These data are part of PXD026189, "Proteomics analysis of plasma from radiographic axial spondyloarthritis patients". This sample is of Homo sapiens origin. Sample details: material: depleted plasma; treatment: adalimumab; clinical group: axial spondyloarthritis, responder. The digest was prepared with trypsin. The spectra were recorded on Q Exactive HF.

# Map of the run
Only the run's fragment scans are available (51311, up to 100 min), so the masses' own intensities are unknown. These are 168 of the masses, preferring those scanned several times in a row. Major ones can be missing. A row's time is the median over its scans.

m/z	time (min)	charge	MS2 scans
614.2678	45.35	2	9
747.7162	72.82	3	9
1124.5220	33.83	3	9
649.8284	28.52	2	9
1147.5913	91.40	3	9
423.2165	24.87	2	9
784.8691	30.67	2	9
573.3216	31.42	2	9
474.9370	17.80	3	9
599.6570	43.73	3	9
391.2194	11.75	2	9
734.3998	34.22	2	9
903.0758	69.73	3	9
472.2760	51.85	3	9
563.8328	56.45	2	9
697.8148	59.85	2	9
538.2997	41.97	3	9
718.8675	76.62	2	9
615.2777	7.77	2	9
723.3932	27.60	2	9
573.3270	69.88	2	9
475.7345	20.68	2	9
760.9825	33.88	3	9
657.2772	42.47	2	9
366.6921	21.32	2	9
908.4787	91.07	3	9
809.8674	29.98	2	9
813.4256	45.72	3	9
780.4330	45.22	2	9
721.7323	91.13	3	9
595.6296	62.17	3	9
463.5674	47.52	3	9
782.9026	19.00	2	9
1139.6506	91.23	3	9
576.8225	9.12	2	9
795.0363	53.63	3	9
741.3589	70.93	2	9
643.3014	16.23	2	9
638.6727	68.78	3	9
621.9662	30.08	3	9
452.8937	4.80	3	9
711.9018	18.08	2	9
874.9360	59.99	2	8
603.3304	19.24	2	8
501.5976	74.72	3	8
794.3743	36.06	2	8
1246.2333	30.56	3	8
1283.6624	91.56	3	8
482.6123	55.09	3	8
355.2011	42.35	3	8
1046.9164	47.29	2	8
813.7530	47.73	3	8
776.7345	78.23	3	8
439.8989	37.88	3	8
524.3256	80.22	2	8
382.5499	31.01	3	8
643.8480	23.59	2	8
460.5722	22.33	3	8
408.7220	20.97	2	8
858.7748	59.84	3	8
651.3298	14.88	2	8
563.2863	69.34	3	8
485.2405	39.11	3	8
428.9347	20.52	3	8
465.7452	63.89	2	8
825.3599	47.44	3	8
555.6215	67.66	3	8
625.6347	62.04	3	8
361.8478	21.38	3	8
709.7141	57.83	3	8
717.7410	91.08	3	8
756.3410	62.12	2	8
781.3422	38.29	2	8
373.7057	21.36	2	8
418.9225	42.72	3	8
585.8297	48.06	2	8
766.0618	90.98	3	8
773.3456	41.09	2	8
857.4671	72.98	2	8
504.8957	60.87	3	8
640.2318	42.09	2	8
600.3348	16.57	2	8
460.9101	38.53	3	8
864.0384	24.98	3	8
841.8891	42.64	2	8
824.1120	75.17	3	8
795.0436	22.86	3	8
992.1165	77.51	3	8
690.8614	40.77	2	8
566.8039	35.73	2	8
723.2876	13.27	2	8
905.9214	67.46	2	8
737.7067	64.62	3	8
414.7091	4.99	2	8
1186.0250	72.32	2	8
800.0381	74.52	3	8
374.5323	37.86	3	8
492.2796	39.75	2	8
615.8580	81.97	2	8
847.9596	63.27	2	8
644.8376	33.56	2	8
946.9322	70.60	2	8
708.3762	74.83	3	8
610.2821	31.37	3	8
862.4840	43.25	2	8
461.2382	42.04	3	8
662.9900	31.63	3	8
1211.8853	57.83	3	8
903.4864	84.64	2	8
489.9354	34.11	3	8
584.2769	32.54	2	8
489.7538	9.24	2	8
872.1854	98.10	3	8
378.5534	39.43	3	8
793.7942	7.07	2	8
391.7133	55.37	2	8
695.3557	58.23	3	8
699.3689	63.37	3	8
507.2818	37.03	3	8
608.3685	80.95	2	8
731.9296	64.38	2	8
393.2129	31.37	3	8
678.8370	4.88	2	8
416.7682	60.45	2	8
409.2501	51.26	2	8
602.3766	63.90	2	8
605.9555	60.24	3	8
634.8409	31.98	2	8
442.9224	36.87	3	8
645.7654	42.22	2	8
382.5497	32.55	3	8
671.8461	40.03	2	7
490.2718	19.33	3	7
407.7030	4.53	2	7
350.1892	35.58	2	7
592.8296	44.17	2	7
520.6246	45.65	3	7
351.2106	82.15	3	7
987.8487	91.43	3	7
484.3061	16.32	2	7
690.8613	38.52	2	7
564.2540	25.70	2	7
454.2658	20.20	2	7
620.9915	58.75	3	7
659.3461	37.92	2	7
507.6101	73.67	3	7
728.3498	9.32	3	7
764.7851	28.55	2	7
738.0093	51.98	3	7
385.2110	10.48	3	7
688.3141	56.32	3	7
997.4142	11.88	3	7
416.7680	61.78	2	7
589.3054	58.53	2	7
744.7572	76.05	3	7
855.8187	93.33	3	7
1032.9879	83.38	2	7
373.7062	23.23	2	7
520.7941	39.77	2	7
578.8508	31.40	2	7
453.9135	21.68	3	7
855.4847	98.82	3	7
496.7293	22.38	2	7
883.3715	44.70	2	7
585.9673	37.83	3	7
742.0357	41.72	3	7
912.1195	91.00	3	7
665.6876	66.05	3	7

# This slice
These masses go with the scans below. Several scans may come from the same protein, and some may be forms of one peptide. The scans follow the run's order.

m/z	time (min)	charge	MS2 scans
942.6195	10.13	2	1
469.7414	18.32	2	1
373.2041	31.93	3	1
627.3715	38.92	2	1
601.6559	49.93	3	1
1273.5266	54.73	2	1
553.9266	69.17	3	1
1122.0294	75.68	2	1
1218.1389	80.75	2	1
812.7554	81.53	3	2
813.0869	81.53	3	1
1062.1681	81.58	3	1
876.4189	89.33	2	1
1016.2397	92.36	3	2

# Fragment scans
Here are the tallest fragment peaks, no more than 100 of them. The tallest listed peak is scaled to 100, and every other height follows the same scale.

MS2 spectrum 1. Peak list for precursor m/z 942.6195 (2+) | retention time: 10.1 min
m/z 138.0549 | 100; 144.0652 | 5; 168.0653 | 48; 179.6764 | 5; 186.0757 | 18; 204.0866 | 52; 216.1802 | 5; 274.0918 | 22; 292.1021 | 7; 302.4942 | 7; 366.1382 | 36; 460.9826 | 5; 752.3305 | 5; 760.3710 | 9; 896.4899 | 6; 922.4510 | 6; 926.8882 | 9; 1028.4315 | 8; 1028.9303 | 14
Peak annotations: no ion series assigned
Candidate: no reliable match

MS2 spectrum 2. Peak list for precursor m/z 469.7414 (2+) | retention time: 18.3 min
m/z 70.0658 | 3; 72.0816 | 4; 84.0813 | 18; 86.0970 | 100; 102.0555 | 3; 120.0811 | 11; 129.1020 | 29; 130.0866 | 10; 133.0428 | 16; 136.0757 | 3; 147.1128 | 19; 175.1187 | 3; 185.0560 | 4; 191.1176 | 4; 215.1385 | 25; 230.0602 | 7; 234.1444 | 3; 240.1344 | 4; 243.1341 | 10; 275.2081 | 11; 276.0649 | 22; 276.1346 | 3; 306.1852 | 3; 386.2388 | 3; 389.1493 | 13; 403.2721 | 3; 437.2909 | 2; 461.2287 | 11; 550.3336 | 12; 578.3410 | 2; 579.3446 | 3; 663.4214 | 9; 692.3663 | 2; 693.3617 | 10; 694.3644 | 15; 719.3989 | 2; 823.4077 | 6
Peak annotations: 147.1128 y1, 275.2081 y2, 550.3336 y4, 663.4214 y5, 276.0649 b2, 389.1493 b3, 129.1020 y1-18, 130.0866 y1-17, 386.2388 y3-17, 133.0428 a1, 461.2287 p-17^2, 276.1346 int FQ, 84.0813 imm K-17, 86.0970 imm L/I, 120.0811 imm F
Candidate: C[Carbamidomethyl]DLFQKK [99%]
Source protein: Hepatocyte growth factor-like protein (MST1, P26927)

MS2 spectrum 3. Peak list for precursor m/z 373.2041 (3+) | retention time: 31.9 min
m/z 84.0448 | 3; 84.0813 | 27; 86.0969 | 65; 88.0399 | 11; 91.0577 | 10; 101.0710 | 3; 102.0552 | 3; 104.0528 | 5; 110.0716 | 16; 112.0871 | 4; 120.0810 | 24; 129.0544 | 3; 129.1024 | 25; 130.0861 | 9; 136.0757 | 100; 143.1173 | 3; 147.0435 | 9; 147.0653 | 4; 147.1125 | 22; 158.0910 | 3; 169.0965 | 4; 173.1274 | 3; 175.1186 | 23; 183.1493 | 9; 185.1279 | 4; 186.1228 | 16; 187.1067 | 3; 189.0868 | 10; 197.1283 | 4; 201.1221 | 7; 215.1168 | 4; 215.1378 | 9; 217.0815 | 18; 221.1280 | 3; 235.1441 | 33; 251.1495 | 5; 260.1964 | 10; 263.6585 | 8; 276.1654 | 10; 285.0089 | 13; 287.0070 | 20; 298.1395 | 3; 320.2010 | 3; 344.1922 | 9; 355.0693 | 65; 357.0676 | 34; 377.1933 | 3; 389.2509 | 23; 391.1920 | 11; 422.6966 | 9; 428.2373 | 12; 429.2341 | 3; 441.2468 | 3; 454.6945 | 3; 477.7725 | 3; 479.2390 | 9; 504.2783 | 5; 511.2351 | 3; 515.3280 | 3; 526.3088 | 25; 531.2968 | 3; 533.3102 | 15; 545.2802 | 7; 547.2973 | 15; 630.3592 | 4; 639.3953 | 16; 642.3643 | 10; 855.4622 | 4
Peak annotations: 175.1186 y1, 276.1654 y2, 389.2509 y3, 526.3088 y4, 263.6585 y4^2, 639.3953 y5, 320.2010 y5^2, 855.4622 y7, 428.2373 y7^2, 477.7725 y8^2, 158.0910 y1-17, 186.1228 y3-18^2, 235.1441 a2, 169.0965 int VS-18, 187.1067 int VS, 189.0868 int SE-28, 197.1283 int LT-18, 215.1378 int LT, 217.0815 int SE, 251.1495 int LH, 429.2341 int VSEL, 84.0448 imm E-18, 86.0969 imm L/I, 102.0552 imm E, 110.0716 imm H, 112.0871 imm R-17, 136.0757 imm Y
Candidate: YVSELHLTR [99%]
Source protein: Mast/stem cell growth factor receptor Kit (KIT, P10721)

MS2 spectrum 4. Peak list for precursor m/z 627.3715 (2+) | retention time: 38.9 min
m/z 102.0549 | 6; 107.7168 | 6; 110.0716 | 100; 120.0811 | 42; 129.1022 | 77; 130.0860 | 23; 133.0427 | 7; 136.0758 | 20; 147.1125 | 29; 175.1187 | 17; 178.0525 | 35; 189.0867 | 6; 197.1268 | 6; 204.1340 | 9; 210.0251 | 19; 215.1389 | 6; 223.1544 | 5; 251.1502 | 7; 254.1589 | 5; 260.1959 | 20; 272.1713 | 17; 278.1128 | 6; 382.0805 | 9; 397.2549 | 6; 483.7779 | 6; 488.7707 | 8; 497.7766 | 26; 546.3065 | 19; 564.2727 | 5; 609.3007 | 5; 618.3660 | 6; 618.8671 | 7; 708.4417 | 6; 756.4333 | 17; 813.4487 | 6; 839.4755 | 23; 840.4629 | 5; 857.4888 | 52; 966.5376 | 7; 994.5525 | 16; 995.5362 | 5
Peak annotations: 147.1125 y1, 260.1959 y2, 397.2549 y3, 708.4417 y6, 546.3065 b4, 756.4333 b6, 857.4888 b7, 994.5525 b8, 497.7766 b8^2, 129.1022 y1-18, 130.0860 y1-17, 966.5376 y8-18, 483.7779 y8-18^2, 839.4755 b7-18, 840.4629 b7-17, 488.7707 b8-18^2, 618.3660 p-18^2, 618.8671 p-17^2, 197.1268 int LT-18, 215.1389 int LT, 223.1544 int HL-28, 251.1502 int HL, 110.0716 imm H, 120.0811 imm F
Candidate: RLFQ[Deamidated]PLTHLK [95%]
Source protein: Carboxypeptidase N subunit 2 (CPN2, P22792)

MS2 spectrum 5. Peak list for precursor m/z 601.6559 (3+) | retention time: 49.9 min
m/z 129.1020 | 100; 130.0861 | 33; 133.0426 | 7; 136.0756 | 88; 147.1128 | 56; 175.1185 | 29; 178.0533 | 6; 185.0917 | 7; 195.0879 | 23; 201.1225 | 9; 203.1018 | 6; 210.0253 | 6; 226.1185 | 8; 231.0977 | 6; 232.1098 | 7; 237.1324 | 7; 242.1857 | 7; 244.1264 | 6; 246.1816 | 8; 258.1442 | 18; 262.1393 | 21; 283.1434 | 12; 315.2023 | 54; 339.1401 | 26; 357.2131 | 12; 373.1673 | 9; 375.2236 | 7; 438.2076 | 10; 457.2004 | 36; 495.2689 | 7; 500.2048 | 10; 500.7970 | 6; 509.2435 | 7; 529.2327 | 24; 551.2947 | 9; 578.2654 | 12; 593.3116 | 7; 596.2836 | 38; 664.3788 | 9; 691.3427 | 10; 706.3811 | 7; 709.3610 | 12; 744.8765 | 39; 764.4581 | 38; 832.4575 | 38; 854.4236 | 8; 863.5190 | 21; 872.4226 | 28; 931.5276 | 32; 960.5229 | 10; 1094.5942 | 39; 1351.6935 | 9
Peak annotations: 147.1128 y1, 315.2023 y3, 832.4575 y7, 931.5276 y8, 1094.5942 y9, 195.0879 b2, 509.2435 b5, 596.2836 b6, 709.3610 b7, 872.4226 b8, 744.8765 b13^2, 129.1020 y1-18, 130.0861 y1-17, 201.1225 y2-17, 578.2654 b6-18, 691.3427 b7-18, 854.4236 b8-18, 258.1442 int GLS, 136.0756 imm Y
Candidate: HGLSNSIYVFVRDPAK [99%]
Source protein: Mast/stem cell growth factor receptor Kit (KIT, P10721)

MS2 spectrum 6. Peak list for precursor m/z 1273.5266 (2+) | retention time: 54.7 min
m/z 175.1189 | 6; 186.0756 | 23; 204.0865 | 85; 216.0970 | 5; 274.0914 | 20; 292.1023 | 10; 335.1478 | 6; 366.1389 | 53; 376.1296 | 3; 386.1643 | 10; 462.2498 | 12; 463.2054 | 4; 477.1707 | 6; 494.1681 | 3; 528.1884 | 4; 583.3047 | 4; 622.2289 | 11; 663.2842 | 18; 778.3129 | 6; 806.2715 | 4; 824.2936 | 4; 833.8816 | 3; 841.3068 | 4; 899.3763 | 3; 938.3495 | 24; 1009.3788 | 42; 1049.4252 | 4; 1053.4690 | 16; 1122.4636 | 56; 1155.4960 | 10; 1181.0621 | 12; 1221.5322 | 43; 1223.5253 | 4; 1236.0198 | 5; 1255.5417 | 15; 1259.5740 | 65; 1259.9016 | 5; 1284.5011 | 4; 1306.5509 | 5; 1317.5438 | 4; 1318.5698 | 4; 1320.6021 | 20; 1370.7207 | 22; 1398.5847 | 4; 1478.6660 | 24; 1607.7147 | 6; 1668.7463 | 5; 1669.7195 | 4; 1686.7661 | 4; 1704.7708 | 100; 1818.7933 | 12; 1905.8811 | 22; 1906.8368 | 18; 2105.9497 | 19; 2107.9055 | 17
Peak annotations: 175.1189 y1, 335.1478 y2, 463.2054 y3, 663.2842 y5, 778.3129 y6, 1009.3788 y8, 1122.4636 y9, 1221.5322 y10, 1320.6021 y11, 1478.6660 y13, 1704.7708 y15, 1818.7933 y16, 216.0970 b2, 376.1296 b3, 477.1707 b4, 841.3068 b7, 938.3495 b8, 1607.7147 b15, 1686.7661 y15-18, 622.2289 b5-18, 824.2936 b7-17, 1306.5509 b12-18, 583.3047 int PEGTVV
Candidate: SQC[Carbamidomethyl]TYSNPEGTVVLAC[Carbamidomethyl]DQ[Deamidated]AQC[Carbamidomethyl]R picked at isotope +1 [50%] / SQC[Carbamidomethyl]TYSN[Deamidated]PEGTVVLAC[Carbamidomethyl]DQ[Deamidated]AQC[Carbamidomethyl]R [35%]
Either deamidation, or the instrument picked a heavier isotope.
Source protein: Carboxypeptidase N subunit 2 (CPN2, P22792), if the peptide is right

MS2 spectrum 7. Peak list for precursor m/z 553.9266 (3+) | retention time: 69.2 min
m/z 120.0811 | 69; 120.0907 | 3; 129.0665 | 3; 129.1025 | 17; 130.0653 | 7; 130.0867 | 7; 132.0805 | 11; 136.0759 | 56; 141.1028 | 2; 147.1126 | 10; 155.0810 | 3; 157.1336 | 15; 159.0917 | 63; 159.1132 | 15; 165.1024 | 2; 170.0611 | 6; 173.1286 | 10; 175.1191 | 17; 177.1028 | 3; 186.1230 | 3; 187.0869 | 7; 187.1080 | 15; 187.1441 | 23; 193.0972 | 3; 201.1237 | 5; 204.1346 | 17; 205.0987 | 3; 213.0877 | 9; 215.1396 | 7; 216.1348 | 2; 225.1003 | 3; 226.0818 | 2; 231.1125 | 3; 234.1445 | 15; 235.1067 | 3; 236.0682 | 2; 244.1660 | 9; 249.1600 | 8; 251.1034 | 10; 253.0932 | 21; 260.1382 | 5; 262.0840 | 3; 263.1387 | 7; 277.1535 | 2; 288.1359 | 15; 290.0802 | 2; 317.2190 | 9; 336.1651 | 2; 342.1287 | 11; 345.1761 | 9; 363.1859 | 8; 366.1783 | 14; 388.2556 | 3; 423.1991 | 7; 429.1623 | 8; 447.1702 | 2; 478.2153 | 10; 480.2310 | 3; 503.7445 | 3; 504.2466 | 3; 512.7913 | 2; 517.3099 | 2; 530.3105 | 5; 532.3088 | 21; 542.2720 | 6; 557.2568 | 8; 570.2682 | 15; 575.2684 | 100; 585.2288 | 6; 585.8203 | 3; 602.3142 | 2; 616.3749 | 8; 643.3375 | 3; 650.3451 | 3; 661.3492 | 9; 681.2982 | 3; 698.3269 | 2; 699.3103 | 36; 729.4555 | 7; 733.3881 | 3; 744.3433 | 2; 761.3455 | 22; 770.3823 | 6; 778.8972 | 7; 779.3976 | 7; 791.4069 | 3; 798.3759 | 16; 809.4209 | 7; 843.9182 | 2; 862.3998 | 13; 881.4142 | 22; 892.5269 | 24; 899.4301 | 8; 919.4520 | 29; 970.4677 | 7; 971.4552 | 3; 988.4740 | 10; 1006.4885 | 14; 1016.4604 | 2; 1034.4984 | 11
Peak annotations: 147.1126 y1, 234.1445 y2, 363.1859 y3, 478.2153 y4, 575.2684 y5, 288.1359 y5^2, 761.3455 y6, 862.3998 y7, 253.0932 b2, 366.1783 b3, 423.1991 b4, 570.2682 b5, 699.3103 b6, 798.3759 b7, 899.4301 b8, 129.1025 y1-18, 130.0867 y1-17, 216.1348 y2-18, 345.1761 y3-18, 557.2568 y5-18, 681.2982 b6-18, 881.4142 b8-18, 225.1003 a2, 542.2720 a5, 770.3823 a7, 173.1286 int VT-28, 177.1028 int GF-28, 201.1237 int VT, 205.0987 int GF, 213.0877 int PD, 342.1287 int PDE, 429.1623 int PDES, 120.0811 imm F, 159.0917 imm W
Candidate: DHLGFQ[Deamidated]VTWPDESK [99%]
Source protein: Carboxypeptidase N subunit 2 (CPN2, P22792)

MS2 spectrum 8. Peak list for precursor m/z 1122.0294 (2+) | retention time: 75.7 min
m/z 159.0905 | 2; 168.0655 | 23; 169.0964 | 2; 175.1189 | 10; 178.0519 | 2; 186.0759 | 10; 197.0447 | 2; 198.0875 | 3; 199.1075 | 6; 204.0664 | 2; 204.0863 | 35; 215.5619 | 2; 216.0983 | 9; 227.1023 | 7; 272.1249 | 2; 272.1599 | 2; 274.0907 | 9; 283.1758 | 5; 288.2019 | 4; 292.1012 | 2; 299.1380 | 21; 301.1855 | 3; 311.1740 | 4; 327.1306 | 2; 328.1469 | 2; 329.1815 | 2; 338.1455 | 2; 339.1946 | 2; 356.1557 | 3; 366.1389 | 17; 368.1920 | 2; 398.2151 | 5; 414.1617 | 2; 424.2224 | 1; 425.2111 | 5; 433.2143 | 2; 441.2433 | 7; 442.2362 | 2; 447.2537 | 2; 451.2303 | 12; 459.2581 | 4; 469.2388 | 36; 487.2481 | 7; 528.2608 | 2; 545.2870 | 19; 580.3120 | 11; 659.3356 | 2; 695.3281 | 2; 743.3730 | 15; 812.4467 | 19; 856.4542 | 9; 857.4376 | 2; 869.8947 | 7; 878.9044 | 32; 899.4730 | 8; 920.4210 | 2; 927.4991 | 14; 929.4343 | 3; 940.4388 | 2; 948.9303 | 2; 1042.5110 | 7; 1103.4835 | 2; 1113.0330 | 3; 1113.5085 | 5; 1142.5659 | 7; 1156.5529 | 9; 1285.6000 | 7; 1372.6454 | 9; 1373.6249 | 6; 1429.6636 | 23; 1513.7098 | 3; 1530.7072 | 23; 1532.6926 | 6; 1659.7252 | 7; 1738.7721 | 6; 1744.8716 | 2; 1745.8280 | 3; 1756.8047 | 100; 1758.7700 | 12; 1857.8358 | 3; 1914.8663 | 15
Peak annotations: 175.1189 y1, 288.2019 y2, 580.3120 y4, 743.3730 y5, 856.4542 y6, 927.4991 y7, 1042.5110 y8, 1156.5529 y9, 1285.6000 y10, 1372.6454 y11, 1429.6636 y12, 1530.7072 y13, 1659.7252 y14, 1756.8047 y15, 878.9044 y15^2, 1857.8358 y16, 929.4343 y16^2, 1914.8663 y17, 216.0983 b3, 329.1815 b4, 487.2481 b6, 1513.7098 y13-17, 1738.7721 y15-18, 869.8947 y15-18^2, 920.4210 y16-18^2, 948.9303 y17-18^2, 198.0875 b3-18, 311.1740 b4-18, 368.1920 b5-18, 469.2388 b6-18, 695.3281 b8-18, 940.4388 b11-18, 301.1855 a4, 459.2581 a6, 1113.0330 p-18^2, 1113.5085 p-17^2, 199.1075 int TP, 227.1023 int PQ[Deamidated], 272.1599 int GTL
Candidate: GGTLGTPQ[Deamidated]TGSENDALYEYLR [99%]
Source protein: Tetranectin (CLEC3B, P05452)

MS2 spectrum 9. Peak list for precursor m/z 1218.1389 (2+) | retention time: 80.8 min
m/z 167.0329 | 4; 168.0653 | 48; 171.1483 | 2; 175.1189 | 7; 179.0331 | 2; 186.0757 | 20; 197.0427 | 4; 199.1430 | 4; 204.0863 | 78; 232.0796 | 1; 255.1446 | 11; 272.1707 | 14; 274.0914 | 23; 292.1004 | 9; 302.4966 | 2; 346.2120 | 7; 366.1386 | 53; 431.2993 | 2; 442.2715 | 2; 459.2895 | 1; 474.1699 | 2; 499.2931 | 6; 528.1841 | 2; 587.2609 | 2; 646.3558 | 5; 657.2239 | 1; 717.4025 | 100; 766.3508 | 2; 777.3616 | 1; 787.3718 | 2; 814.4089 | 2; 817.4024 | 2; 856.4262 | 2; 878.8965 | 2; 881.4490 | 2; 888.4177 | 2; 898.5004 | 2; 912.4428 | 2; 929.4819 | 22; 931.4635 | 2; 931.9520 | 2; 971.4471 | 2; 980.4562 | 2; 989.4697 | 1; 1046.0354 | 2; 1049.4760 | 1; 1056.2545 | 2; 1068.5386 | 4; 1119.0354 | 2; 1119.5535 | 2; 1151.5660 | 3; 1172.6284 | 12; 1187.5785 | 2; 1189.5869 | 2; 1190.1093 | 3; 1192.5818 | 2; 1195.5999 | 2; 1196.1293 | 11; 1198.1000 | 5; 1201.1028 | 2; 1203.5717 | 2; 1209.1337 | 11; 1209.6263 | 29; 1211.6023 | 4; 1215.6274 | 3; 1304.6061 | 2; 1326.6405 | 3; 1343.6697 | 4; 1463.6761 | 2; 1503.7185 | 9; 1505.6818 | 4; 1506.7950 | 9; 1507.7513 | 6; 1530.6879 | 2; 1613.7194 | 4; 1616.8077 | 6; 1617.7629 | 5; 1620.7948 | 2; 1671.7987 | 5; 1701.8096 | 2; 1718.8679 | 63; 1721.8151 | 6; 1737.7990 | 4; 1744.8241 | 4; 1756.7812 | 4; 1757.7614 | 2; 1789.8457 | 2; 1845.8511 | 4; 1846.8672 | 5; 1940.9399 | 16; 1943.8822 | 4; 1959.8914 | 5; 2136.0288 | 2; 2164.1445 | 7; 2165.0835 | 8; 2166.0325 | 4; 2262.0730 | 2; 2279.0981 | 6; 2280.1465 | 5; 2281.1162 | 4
Peak annotations: 175.1189 y1, 272.1707 y2, 442.2715 y4, 499.2931 y5, 646.3558 y6, 717.4025 y7, 929.4819 y9, 817.4024 y14^2, 881.4490 y15^2, 931.9520 y16^2, 199.1430 b2, 346.2120 b3, 459.2895 b4, 1506.7950 b12, 1718.8679 b14, 255.1446 y2-17, 814.4089 y8-18, 912.4428 y9-17, 1068.5386 y10-17, 1215.6274 y11-17, 1343.6697 y12-17, 1503.7185 y13-17, 1616.8077 y14-17, 1744.8241 y15-17, 898.5004 b8-17, 1701.8096 b14-17, 171.1483 a2, 431.2993 a4, 1209.1337 p-18^2, 1209.6263 p-17^2
Candidate: VVFLNTQLC[Carbamidomethyl]QFRPDAFGGLPR [99%]
Source protein: Carboxypeptidase N subunit 2 (CPN2, P22792)

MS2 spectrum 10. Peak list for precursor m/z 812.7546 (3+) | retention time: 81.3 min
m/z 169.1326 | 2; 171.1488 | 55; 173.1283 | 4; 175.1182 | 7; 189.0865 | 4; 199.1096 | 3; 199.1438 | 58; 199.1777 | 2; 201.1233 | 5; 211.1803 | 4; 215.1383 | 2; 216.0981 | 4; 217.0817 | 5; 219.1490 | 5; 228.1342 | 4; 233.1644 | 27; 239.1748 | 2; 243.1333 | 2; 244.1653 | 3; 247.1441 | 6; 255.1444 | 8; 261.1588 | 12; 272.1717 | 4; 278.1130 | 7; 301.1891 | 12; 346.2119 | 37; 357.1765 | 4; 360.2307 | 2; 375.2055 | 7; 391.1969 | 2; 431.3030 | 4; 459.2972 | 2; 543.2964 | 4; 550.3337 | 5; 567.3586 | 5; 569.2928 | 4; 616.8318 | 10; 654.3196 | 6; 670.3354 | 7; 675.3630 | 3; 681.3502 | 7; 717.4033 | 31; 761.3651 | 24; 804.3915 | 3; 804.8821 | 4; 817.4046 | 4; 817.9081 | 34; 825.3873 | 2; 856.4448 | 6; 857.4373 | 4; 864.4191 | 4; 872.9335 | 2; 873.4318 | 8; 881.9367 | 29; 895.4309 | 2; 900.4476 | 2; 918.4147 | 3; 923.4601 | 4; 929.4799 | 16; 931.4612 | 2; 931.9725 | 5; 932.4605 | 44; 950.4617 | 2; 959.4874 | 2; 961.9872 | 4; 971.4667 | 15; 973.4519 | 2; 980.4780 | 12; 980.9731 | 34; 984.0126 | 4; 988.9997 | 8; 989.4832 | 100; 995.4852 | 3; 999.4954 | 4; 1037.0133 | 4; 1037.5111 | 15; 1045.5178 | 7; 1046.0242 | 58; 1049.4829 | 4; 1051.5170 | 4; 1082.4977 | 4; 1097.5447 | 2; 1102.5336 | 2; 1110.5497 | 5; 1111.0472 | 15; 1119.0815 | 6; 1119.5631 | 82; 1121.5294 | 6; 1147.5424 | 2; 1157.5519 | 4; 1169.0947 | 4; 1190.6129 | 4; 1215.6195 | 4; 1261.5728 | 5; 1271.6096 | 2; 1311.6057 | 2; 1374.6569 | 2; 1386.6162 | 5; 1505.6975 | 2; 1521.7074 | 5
Compared with scan 9, the neutral mass is about 0.98 Da heavier. Recurring here: scan 9's b2, b3, b4, y1, y2, y7 and y9. Moved by the same mass, divided by the ion's charge: that scan's y14^2 to 817.9081, y15^2 to 881.9367, y16^2 to 932.4605.
Peak annotations: 175.1182 y1, 272.1717 y2, 717.4033 y7, 929.4799 y9, 543.2964 y10^2, 616.8318 y11^2, 681.3502 y12^2, 761.3651 y13^2, 817.9081 y14^2, 881.9367 y15^2, 932.4605 y16^2, 989.4832 y17^2, 1046.0242 y18^2, 1119.5631 y19^2, 1169.0947 y20^2, 199.1438 b2, 346.2119 b3, 459.2972 b4, 255.1444 y2-17, 1215.6195 y11-17, 872.9335 y15-18^2, 873.4318 y15-17^2, 923.4601 y16-18^2, 980.4780 y17-18^2, 980.9731 y17-17^2, 1037.0133 y18-18^2, 1037.5111 y18-17^2, 1110.5497 y19-18^2, 1111.0472 y19-17^2, 171.1488 a2, 431.3030 a4, 216.0981 int NT, 219.1490 int VF-28, 228.1342 int LN, 233.1644 int FL-28, 247.1441 int VF, 261.1588 int FL, 360.2307 int VFL
Candidate: VVFLNTQLC[Carbamidomethyl]Q[Deamidated]FRPDAFGGLPR [99%]
Source protein: Carboxypeptidase N subunit 2 (CPN2, P22792)

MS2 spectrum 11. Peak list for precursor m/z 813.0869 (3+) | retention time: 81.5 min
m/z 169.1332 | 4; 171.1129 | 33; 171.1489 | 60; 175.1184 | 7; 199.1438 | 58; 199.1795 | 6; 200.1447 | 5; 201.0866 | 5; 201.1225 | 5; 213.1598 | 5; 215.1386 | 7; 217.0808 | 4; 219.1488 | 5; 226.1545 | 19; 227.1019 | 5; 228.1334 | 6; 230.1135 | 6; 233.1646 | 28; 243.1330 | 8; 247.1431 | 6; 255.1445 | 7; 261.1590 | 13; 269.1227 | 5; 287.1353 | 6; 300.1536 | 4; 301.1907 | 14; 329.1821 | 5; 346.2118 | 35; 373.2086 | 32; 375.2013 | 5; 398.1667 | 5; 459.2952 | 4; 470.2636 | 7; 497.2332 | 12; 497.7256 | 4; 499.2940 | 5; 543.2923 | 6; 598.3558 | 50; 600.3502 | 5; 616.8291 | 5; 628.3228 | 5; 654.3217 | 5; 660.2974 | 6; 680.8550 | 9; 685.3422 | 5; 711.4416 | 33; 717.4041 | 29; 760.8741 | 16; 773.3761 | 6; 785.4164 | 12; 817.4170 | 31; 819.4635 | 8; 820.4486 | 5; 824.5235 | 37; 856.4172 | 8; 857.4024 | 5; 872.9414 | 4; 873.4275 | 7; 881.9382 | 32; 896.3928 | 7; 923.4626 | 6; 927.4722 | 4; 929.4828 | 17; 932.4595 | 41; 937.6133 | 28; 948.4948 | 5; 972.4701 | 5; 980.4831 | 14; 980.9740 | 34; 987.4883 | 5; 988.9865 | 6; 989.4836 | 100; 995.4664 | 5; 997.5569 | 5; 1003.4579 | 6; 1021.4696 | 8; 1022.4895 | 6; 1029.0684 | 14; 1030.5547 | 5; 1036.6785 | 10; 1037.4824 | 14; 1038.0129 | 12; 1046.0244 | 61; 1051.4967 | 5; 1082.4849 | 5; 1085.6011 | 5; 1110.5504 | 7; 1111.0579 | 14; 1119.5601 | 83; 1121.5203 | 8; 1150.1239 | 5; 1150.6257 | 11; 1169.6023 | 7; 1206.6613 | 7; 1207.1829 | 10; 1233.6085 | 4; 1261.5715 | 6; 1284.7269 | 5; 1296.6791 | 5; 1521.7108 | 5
Peak annotations: 175.1184 y1, 499.2940 y5, 717.4041 y7, 929.4828 y9, 543.2923 y10^2, 616.8291 y11^2, 680.8550 y12^2, 760.8741 y13^2, 817.4170 y14^2, 881.9382 y15^2, 932.4595 y16^2, 989.4836 y17^2, 1046.0244 y18^2, 1119.5601 y19^2, 199.1438 b2, 346.2118 b3, 459.2952 b4, 255.1445 y2-17, 873.4275 y15-17^2, 923.4626 y16-18^2, 980.4831 y17-18^2, 980.9740 y17-17^2, 1110.5504 y19-18^2, 785.4164 b7-18, 988.9865 b17-18^2, 171.1489 a2, 171.1129 int GL, 215.1386 int Q[Deamidated]L-28, 219.1488 int VF-28, 228.1334 int LN, 233.1646 int FL-28, 243.1330 int Q[Deamidated]L, 247.1431 int VF, 261.1590 int FL, 329.1821 int LNT, 375.2013 int FLN, 200.1447 b2 iso1, 1111.0579 y19-18^2 iso1
Candidate: VVFLNTQ[Deamidated]LC[Carbamidomethyl]QFRPDAFGGLPR picked at isotope +1 [90%]
Source protein: Carboxypeptidase N subunit 2 (CPN2, P22792)

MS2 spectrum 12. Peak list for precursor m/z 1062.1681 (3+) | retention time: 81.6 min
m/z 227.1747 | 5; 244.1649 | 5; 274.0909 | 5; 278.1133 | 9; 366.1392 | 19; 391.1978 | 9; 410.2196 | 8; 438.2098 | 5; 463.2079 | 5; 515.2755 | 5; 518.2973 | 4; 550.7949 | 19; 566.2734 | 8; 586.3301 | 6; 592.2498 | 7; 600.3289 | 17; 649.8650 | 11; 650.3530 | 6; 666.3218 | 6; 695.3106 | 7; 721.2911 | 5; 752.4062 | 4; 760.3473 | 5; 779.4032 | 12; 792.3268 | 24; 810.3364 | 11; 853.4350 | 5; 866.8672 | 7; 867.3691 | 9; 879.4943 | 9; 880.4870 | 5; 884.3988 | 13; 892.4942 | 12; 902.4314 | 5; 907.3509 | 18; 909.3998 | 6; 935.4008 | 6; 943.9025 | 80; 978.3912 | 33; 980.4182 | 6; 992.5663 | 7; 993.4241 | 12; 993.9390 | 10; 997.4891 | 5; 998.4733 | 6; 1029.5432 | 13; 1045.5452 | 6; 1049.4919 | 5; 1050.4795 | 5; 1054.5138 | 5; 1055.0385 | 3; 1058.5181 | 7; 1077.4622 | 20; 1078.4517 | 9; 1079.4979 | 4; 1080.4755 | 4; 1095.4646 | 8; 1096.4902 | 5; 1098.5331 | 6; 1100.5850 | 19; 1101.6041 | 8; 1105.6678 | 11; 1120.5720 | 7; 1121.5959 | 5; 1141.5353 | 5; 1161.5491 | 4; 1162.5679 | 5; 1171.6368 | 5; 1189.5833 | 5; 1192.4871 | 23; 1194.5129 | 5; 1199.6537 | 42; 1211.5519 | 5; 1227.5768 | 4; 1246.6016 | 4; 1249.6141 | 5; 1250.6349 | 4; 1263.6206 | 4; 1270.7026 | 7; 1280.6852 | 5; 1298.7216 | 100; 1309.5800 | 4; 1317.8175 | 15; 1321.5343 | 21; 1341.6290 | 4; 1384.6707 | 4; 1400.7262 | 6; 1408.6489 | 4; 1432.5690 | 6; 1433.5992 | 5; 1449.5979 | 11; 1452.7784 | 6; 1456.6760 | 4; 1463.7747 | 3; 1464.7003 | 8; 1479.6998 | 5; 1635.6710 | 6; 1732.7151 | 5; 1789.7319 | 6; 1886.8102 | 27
Peak annotations: 463.2079 y4, 592.2498 y5, 721.2911 y6, 792.3268 y7, 907.3509 y8, 978.3912 y9, 1077.4622 y10, 1192.4871 y11, 1321.5343 y12, 1449.5979 y13, 1635.6710 y14, 1732.7151 y15, 866.8672 y15^2, 1789.7319 y16, 1886.8102 y17, 943.9025 y17^2, 993.4241 y18^2, 666.3218 b6, 779.4032 b7, 892.4942 b8, 1029.5432 b9, 515.2755 b9^2, 1100.5850 b10, 550.7949 b10^2, 1199.6537 b11, 600.3289 b11^2, 1298.7216 b12, 649.8650 b12^2, 1452.7784 b14, 1054.5138 b19^2, 1432.5690 y13-17, 935.4008 y17-17^2, 227.1747 int LL, 438.2098 int PGPW, 566.2734 int PGPWQ, 695.3106 int PGPWQE, 867.3691 y15^2 iso1
Candidate: GTELQHLLHAVVPGPWQEDVADAEEC[Carbamidomethyl]AGR [90%]
Source protein: Hepatocyte growth factor-like protein (MST1, P26927) (or a close relative)

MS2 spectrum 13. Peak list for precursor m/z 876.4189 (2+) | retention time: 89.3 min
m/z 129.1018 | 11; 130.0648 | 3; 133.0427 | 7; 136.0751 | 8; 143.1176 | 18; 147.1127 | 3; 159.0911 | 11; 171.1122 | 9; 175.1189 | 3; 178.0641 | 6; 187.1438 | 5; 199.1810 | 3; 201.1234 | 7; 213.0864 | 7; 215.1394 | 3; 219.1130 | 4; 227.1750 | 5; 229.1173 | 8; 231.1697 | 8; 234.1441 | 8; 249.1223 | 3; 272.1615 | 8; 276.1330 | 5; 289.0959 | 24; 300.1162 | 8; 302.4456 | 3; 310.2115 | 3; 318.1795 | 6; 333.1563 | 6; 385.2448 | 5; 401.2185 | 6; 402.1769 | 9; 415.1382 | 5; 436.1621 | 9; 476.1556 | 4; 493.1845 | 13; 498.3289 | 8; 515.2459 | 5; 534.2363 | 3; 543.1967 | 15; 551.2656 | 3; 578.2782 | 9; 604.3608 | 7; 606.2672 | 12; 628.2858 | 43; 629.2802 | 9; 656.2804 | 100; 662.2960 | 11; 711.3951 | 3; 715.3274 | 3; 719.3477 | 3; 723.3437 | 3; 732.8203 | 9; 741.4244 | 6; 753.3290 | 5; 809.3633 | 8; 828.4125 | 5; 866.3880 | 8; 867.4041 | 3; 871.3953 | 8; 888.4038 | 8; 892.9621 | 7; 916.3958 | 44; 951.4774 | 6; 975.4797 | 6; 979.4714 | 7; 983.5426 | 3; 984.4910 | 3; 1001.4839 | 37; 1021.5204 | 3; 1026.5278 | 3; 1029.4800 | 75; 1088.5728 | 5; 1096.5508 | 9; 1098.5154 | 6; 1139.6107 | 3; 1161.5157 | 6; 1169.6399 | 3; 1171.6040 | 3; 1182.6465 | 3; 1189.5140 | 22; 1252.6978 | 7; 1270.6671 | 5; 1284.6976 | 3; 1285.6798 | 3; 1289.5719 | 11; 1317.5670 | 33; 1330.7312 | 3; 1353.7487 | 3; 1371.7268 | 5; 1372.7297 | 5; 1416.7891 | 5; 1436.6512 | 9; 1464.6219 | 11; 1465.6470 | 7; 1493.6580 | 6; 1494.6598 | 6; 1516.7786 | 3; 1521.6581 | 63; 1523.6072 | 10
Peak annotations: 231.1697 y2, 723.3437 y6, 1096.5508 y9, 415.1382 b3, 543.1967 b4, 656.2804 b5, 753.3290 b6, 916.3958 b7, 1029.4800 b8, 515.2459 b8^2, 1189.5140 b9, 1317.5670 b10, 732.8203 b11^2, 1521.6581 b12, 809.3633 b13-17^2, 628.2858 a5, 888.4038 a7, 1001.4839 a8, 1161.5157 a9, 1289.5719 a10, 1493.6580 a12, 867.4041 p-18^2, 143.1176 int GI-28, 171.1122 int GI, 276.1330 int QF, 289.0959 int C[Carbamidomethyl]Q, 318.1795 int FGI, 333.1563 int QFG, 402.1769 int IC[Carbamidomethyl]Q, 436.1621 int C[Carbamidomethyl]QF, 493.1845 int C[Carbamidomethyl]QFG, 534.2363 int PYIC[Carbamidomethyl], 662.2960 int PYIC[Carbamidomethyl]Q, 133.0427 imm C(cam), 136.0751 imm Y, 1494.6598 a12 iso1
Candidate: C[Pyro-carbamidomethyl]RDQLPYIC[Carbamidomethyl]QFGIV [70%]
Source protein: Tetranectin (CLEC3B, P05452), if the peptide is right

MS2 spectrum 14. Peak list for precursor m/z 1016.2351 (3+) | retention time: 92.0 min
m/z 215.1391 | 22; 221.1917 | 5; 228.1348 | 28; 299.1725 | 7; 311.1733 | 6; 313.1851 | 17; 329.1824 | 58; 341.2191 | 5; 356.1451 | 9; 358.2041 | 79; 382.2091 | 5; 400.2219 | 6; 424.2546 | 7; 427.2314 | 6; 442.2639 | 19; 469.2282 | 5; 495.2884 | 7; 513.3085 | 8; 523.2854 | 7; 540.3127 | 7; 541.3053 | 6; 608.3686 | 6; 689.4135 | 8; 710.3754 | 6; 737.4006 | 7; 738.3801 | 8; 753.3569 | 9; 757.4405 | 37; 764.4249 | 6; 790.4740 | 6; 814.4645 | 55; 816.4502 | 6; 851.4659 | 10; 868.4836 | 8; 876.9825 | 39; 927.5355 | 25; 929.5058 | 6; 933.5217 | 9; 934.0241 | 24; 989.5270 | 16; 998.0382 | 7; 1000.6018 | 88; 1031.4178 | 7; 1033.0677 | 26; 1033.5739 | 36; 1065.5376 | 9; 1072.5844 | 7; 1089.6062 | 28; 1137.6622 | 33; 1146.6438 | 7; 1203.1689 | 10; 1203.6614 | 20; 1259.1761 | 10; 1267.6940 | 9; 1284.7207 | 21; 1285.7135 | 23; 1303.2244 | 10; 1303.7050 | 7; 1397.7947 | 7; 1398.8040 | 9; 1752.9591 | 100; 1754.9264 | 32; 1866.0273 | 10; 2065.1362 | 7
Peak annotations: 689.4135 y6, 790.4740 y7, 1000.6018 y9, 1137.6622 y10, 1284.7207 y11, 1397.7947 y12, 1752.9591 y15, 876.9825 y15^2, 1866.0273 y16, 933.5217 y16^2, 998.0382 y17^2, 1033.5739 y18^2, 1146.6438 y20^2, 1203.6614 y21^2, 1267.6940 y22^2, 1303.2244 y23^2, 215.1391 b2, 329.1824 b3, 442.2639 b4, 513.3085 b5, 868.4836 b8, 1072.5844 b19^2, 989.5270 y17-17^2, 1259.1761 y22-17^2, 311.1733 b3-18, 424.2546 b4-18, 495.2884 b5-18, 737.4006 b7-18, 738.3801 b7-17, 851.4659 b8-17, 228.1348 int LN, 299.1725 int NLA, 313.1851 int LAQ, 341.2191 int LNL, 356.1451 int PEE, 427.2314 int NLAQ, 469.2282 int Q[Deamidated]LPE, 753.3569 int PEELFH, 1285.7135 y11 iso1, 1398.8040 y12 iso1
Candidate: TLNLAQNLLAQ[Deamidated]LPEELFHPLTSLQTLK [40%] / TLNLAQNLLAQLPEELFHPLTSLQTLK picked at isotope +1 [35%] / TLNLAQN[Deamidated]LLAQLPEELFHPLTSLQTLK [15%]
Source protein: Carboxypeptidase N subunit 2 (CPN2, P22792)

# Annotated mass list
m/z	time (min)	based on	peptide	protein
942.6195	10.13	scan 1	unknown	-
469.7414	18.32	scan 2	C[Carbamidomethyl]DLFQKK	MST1
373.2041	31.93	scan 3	YVSELHLTR	KIT
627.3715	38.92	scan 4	RLFQ[Deamidated]PLTHLK	CPN2
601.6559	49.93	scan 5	HGLSNSIYVFVRDPAK	KIT
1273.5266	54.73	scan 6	SQC[Carbamidomethyl]TYSNPEGTVVLAC[Carbamidomethyl]DQ[Deamidated]AQC[Carbamidomethyl]R picked at isotope +1 (only a guess)	CPN2, if the peptide is right
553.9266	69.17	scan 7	DHLGFQ[Deamidated]VTWPDESK	CPN2
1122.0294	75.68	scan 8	GGTLGTPQ[Deamidated]TGSENDALYEYLR	CLEC3B
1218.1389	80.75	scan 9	VVFLNTQLC[Carbamidomethyl]QFRPDAFGGLPR	CPN2
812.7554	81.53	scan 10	VVFLNTQLC[Carbamidomethyl]Q[Deamidated]FRPDAFGGLPR	CPN2
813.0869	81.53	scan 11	VVFLNTQ[Deamidated]LC[Carbamidomethyl]QFRPDAFGGLPR picked at isotope +1	CPN2
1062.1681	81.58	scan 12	GTELQHLLHAVVPGPWQEDVADAEEC[Carbamidomethyl]AGR	MST1 (or a close relative)
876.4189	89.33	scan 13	C[Pyro-carbamidomethyl]RDQLPYIC[Carbamidomethyl]QFGIV (uncertain)	CLEC3B, if the peptide is right
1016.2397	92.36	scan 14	TLNLAQNLLAQ[Deamidated]LPEELFHPLTSLQTLK (modification uncertain)	CPN2

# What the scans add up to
- Scans 2 and 12: 2 peptides of Hepatocyte growth factor-like protein (MST1, P26927). These scans cover residues 31-59 and 98-104 of its 711 residues. 1 of the peptides could also come from a close relative.
- Scans 3 and 5: 2 peptides of Mast/stem cell growth factor receptor Kit (KIT, P10721). These scans cover residues 101-116 and 373-381 of its 976 residues.
- Scans 4, 7, 9, 10, 11 and 14: 4 peptides of Carboxypeptidase N subunit 2 (CPN2, P22792). These scans cover residues 78-98, 163-199 and 450-463 of its 545 residues. Scan 6 may belong here too.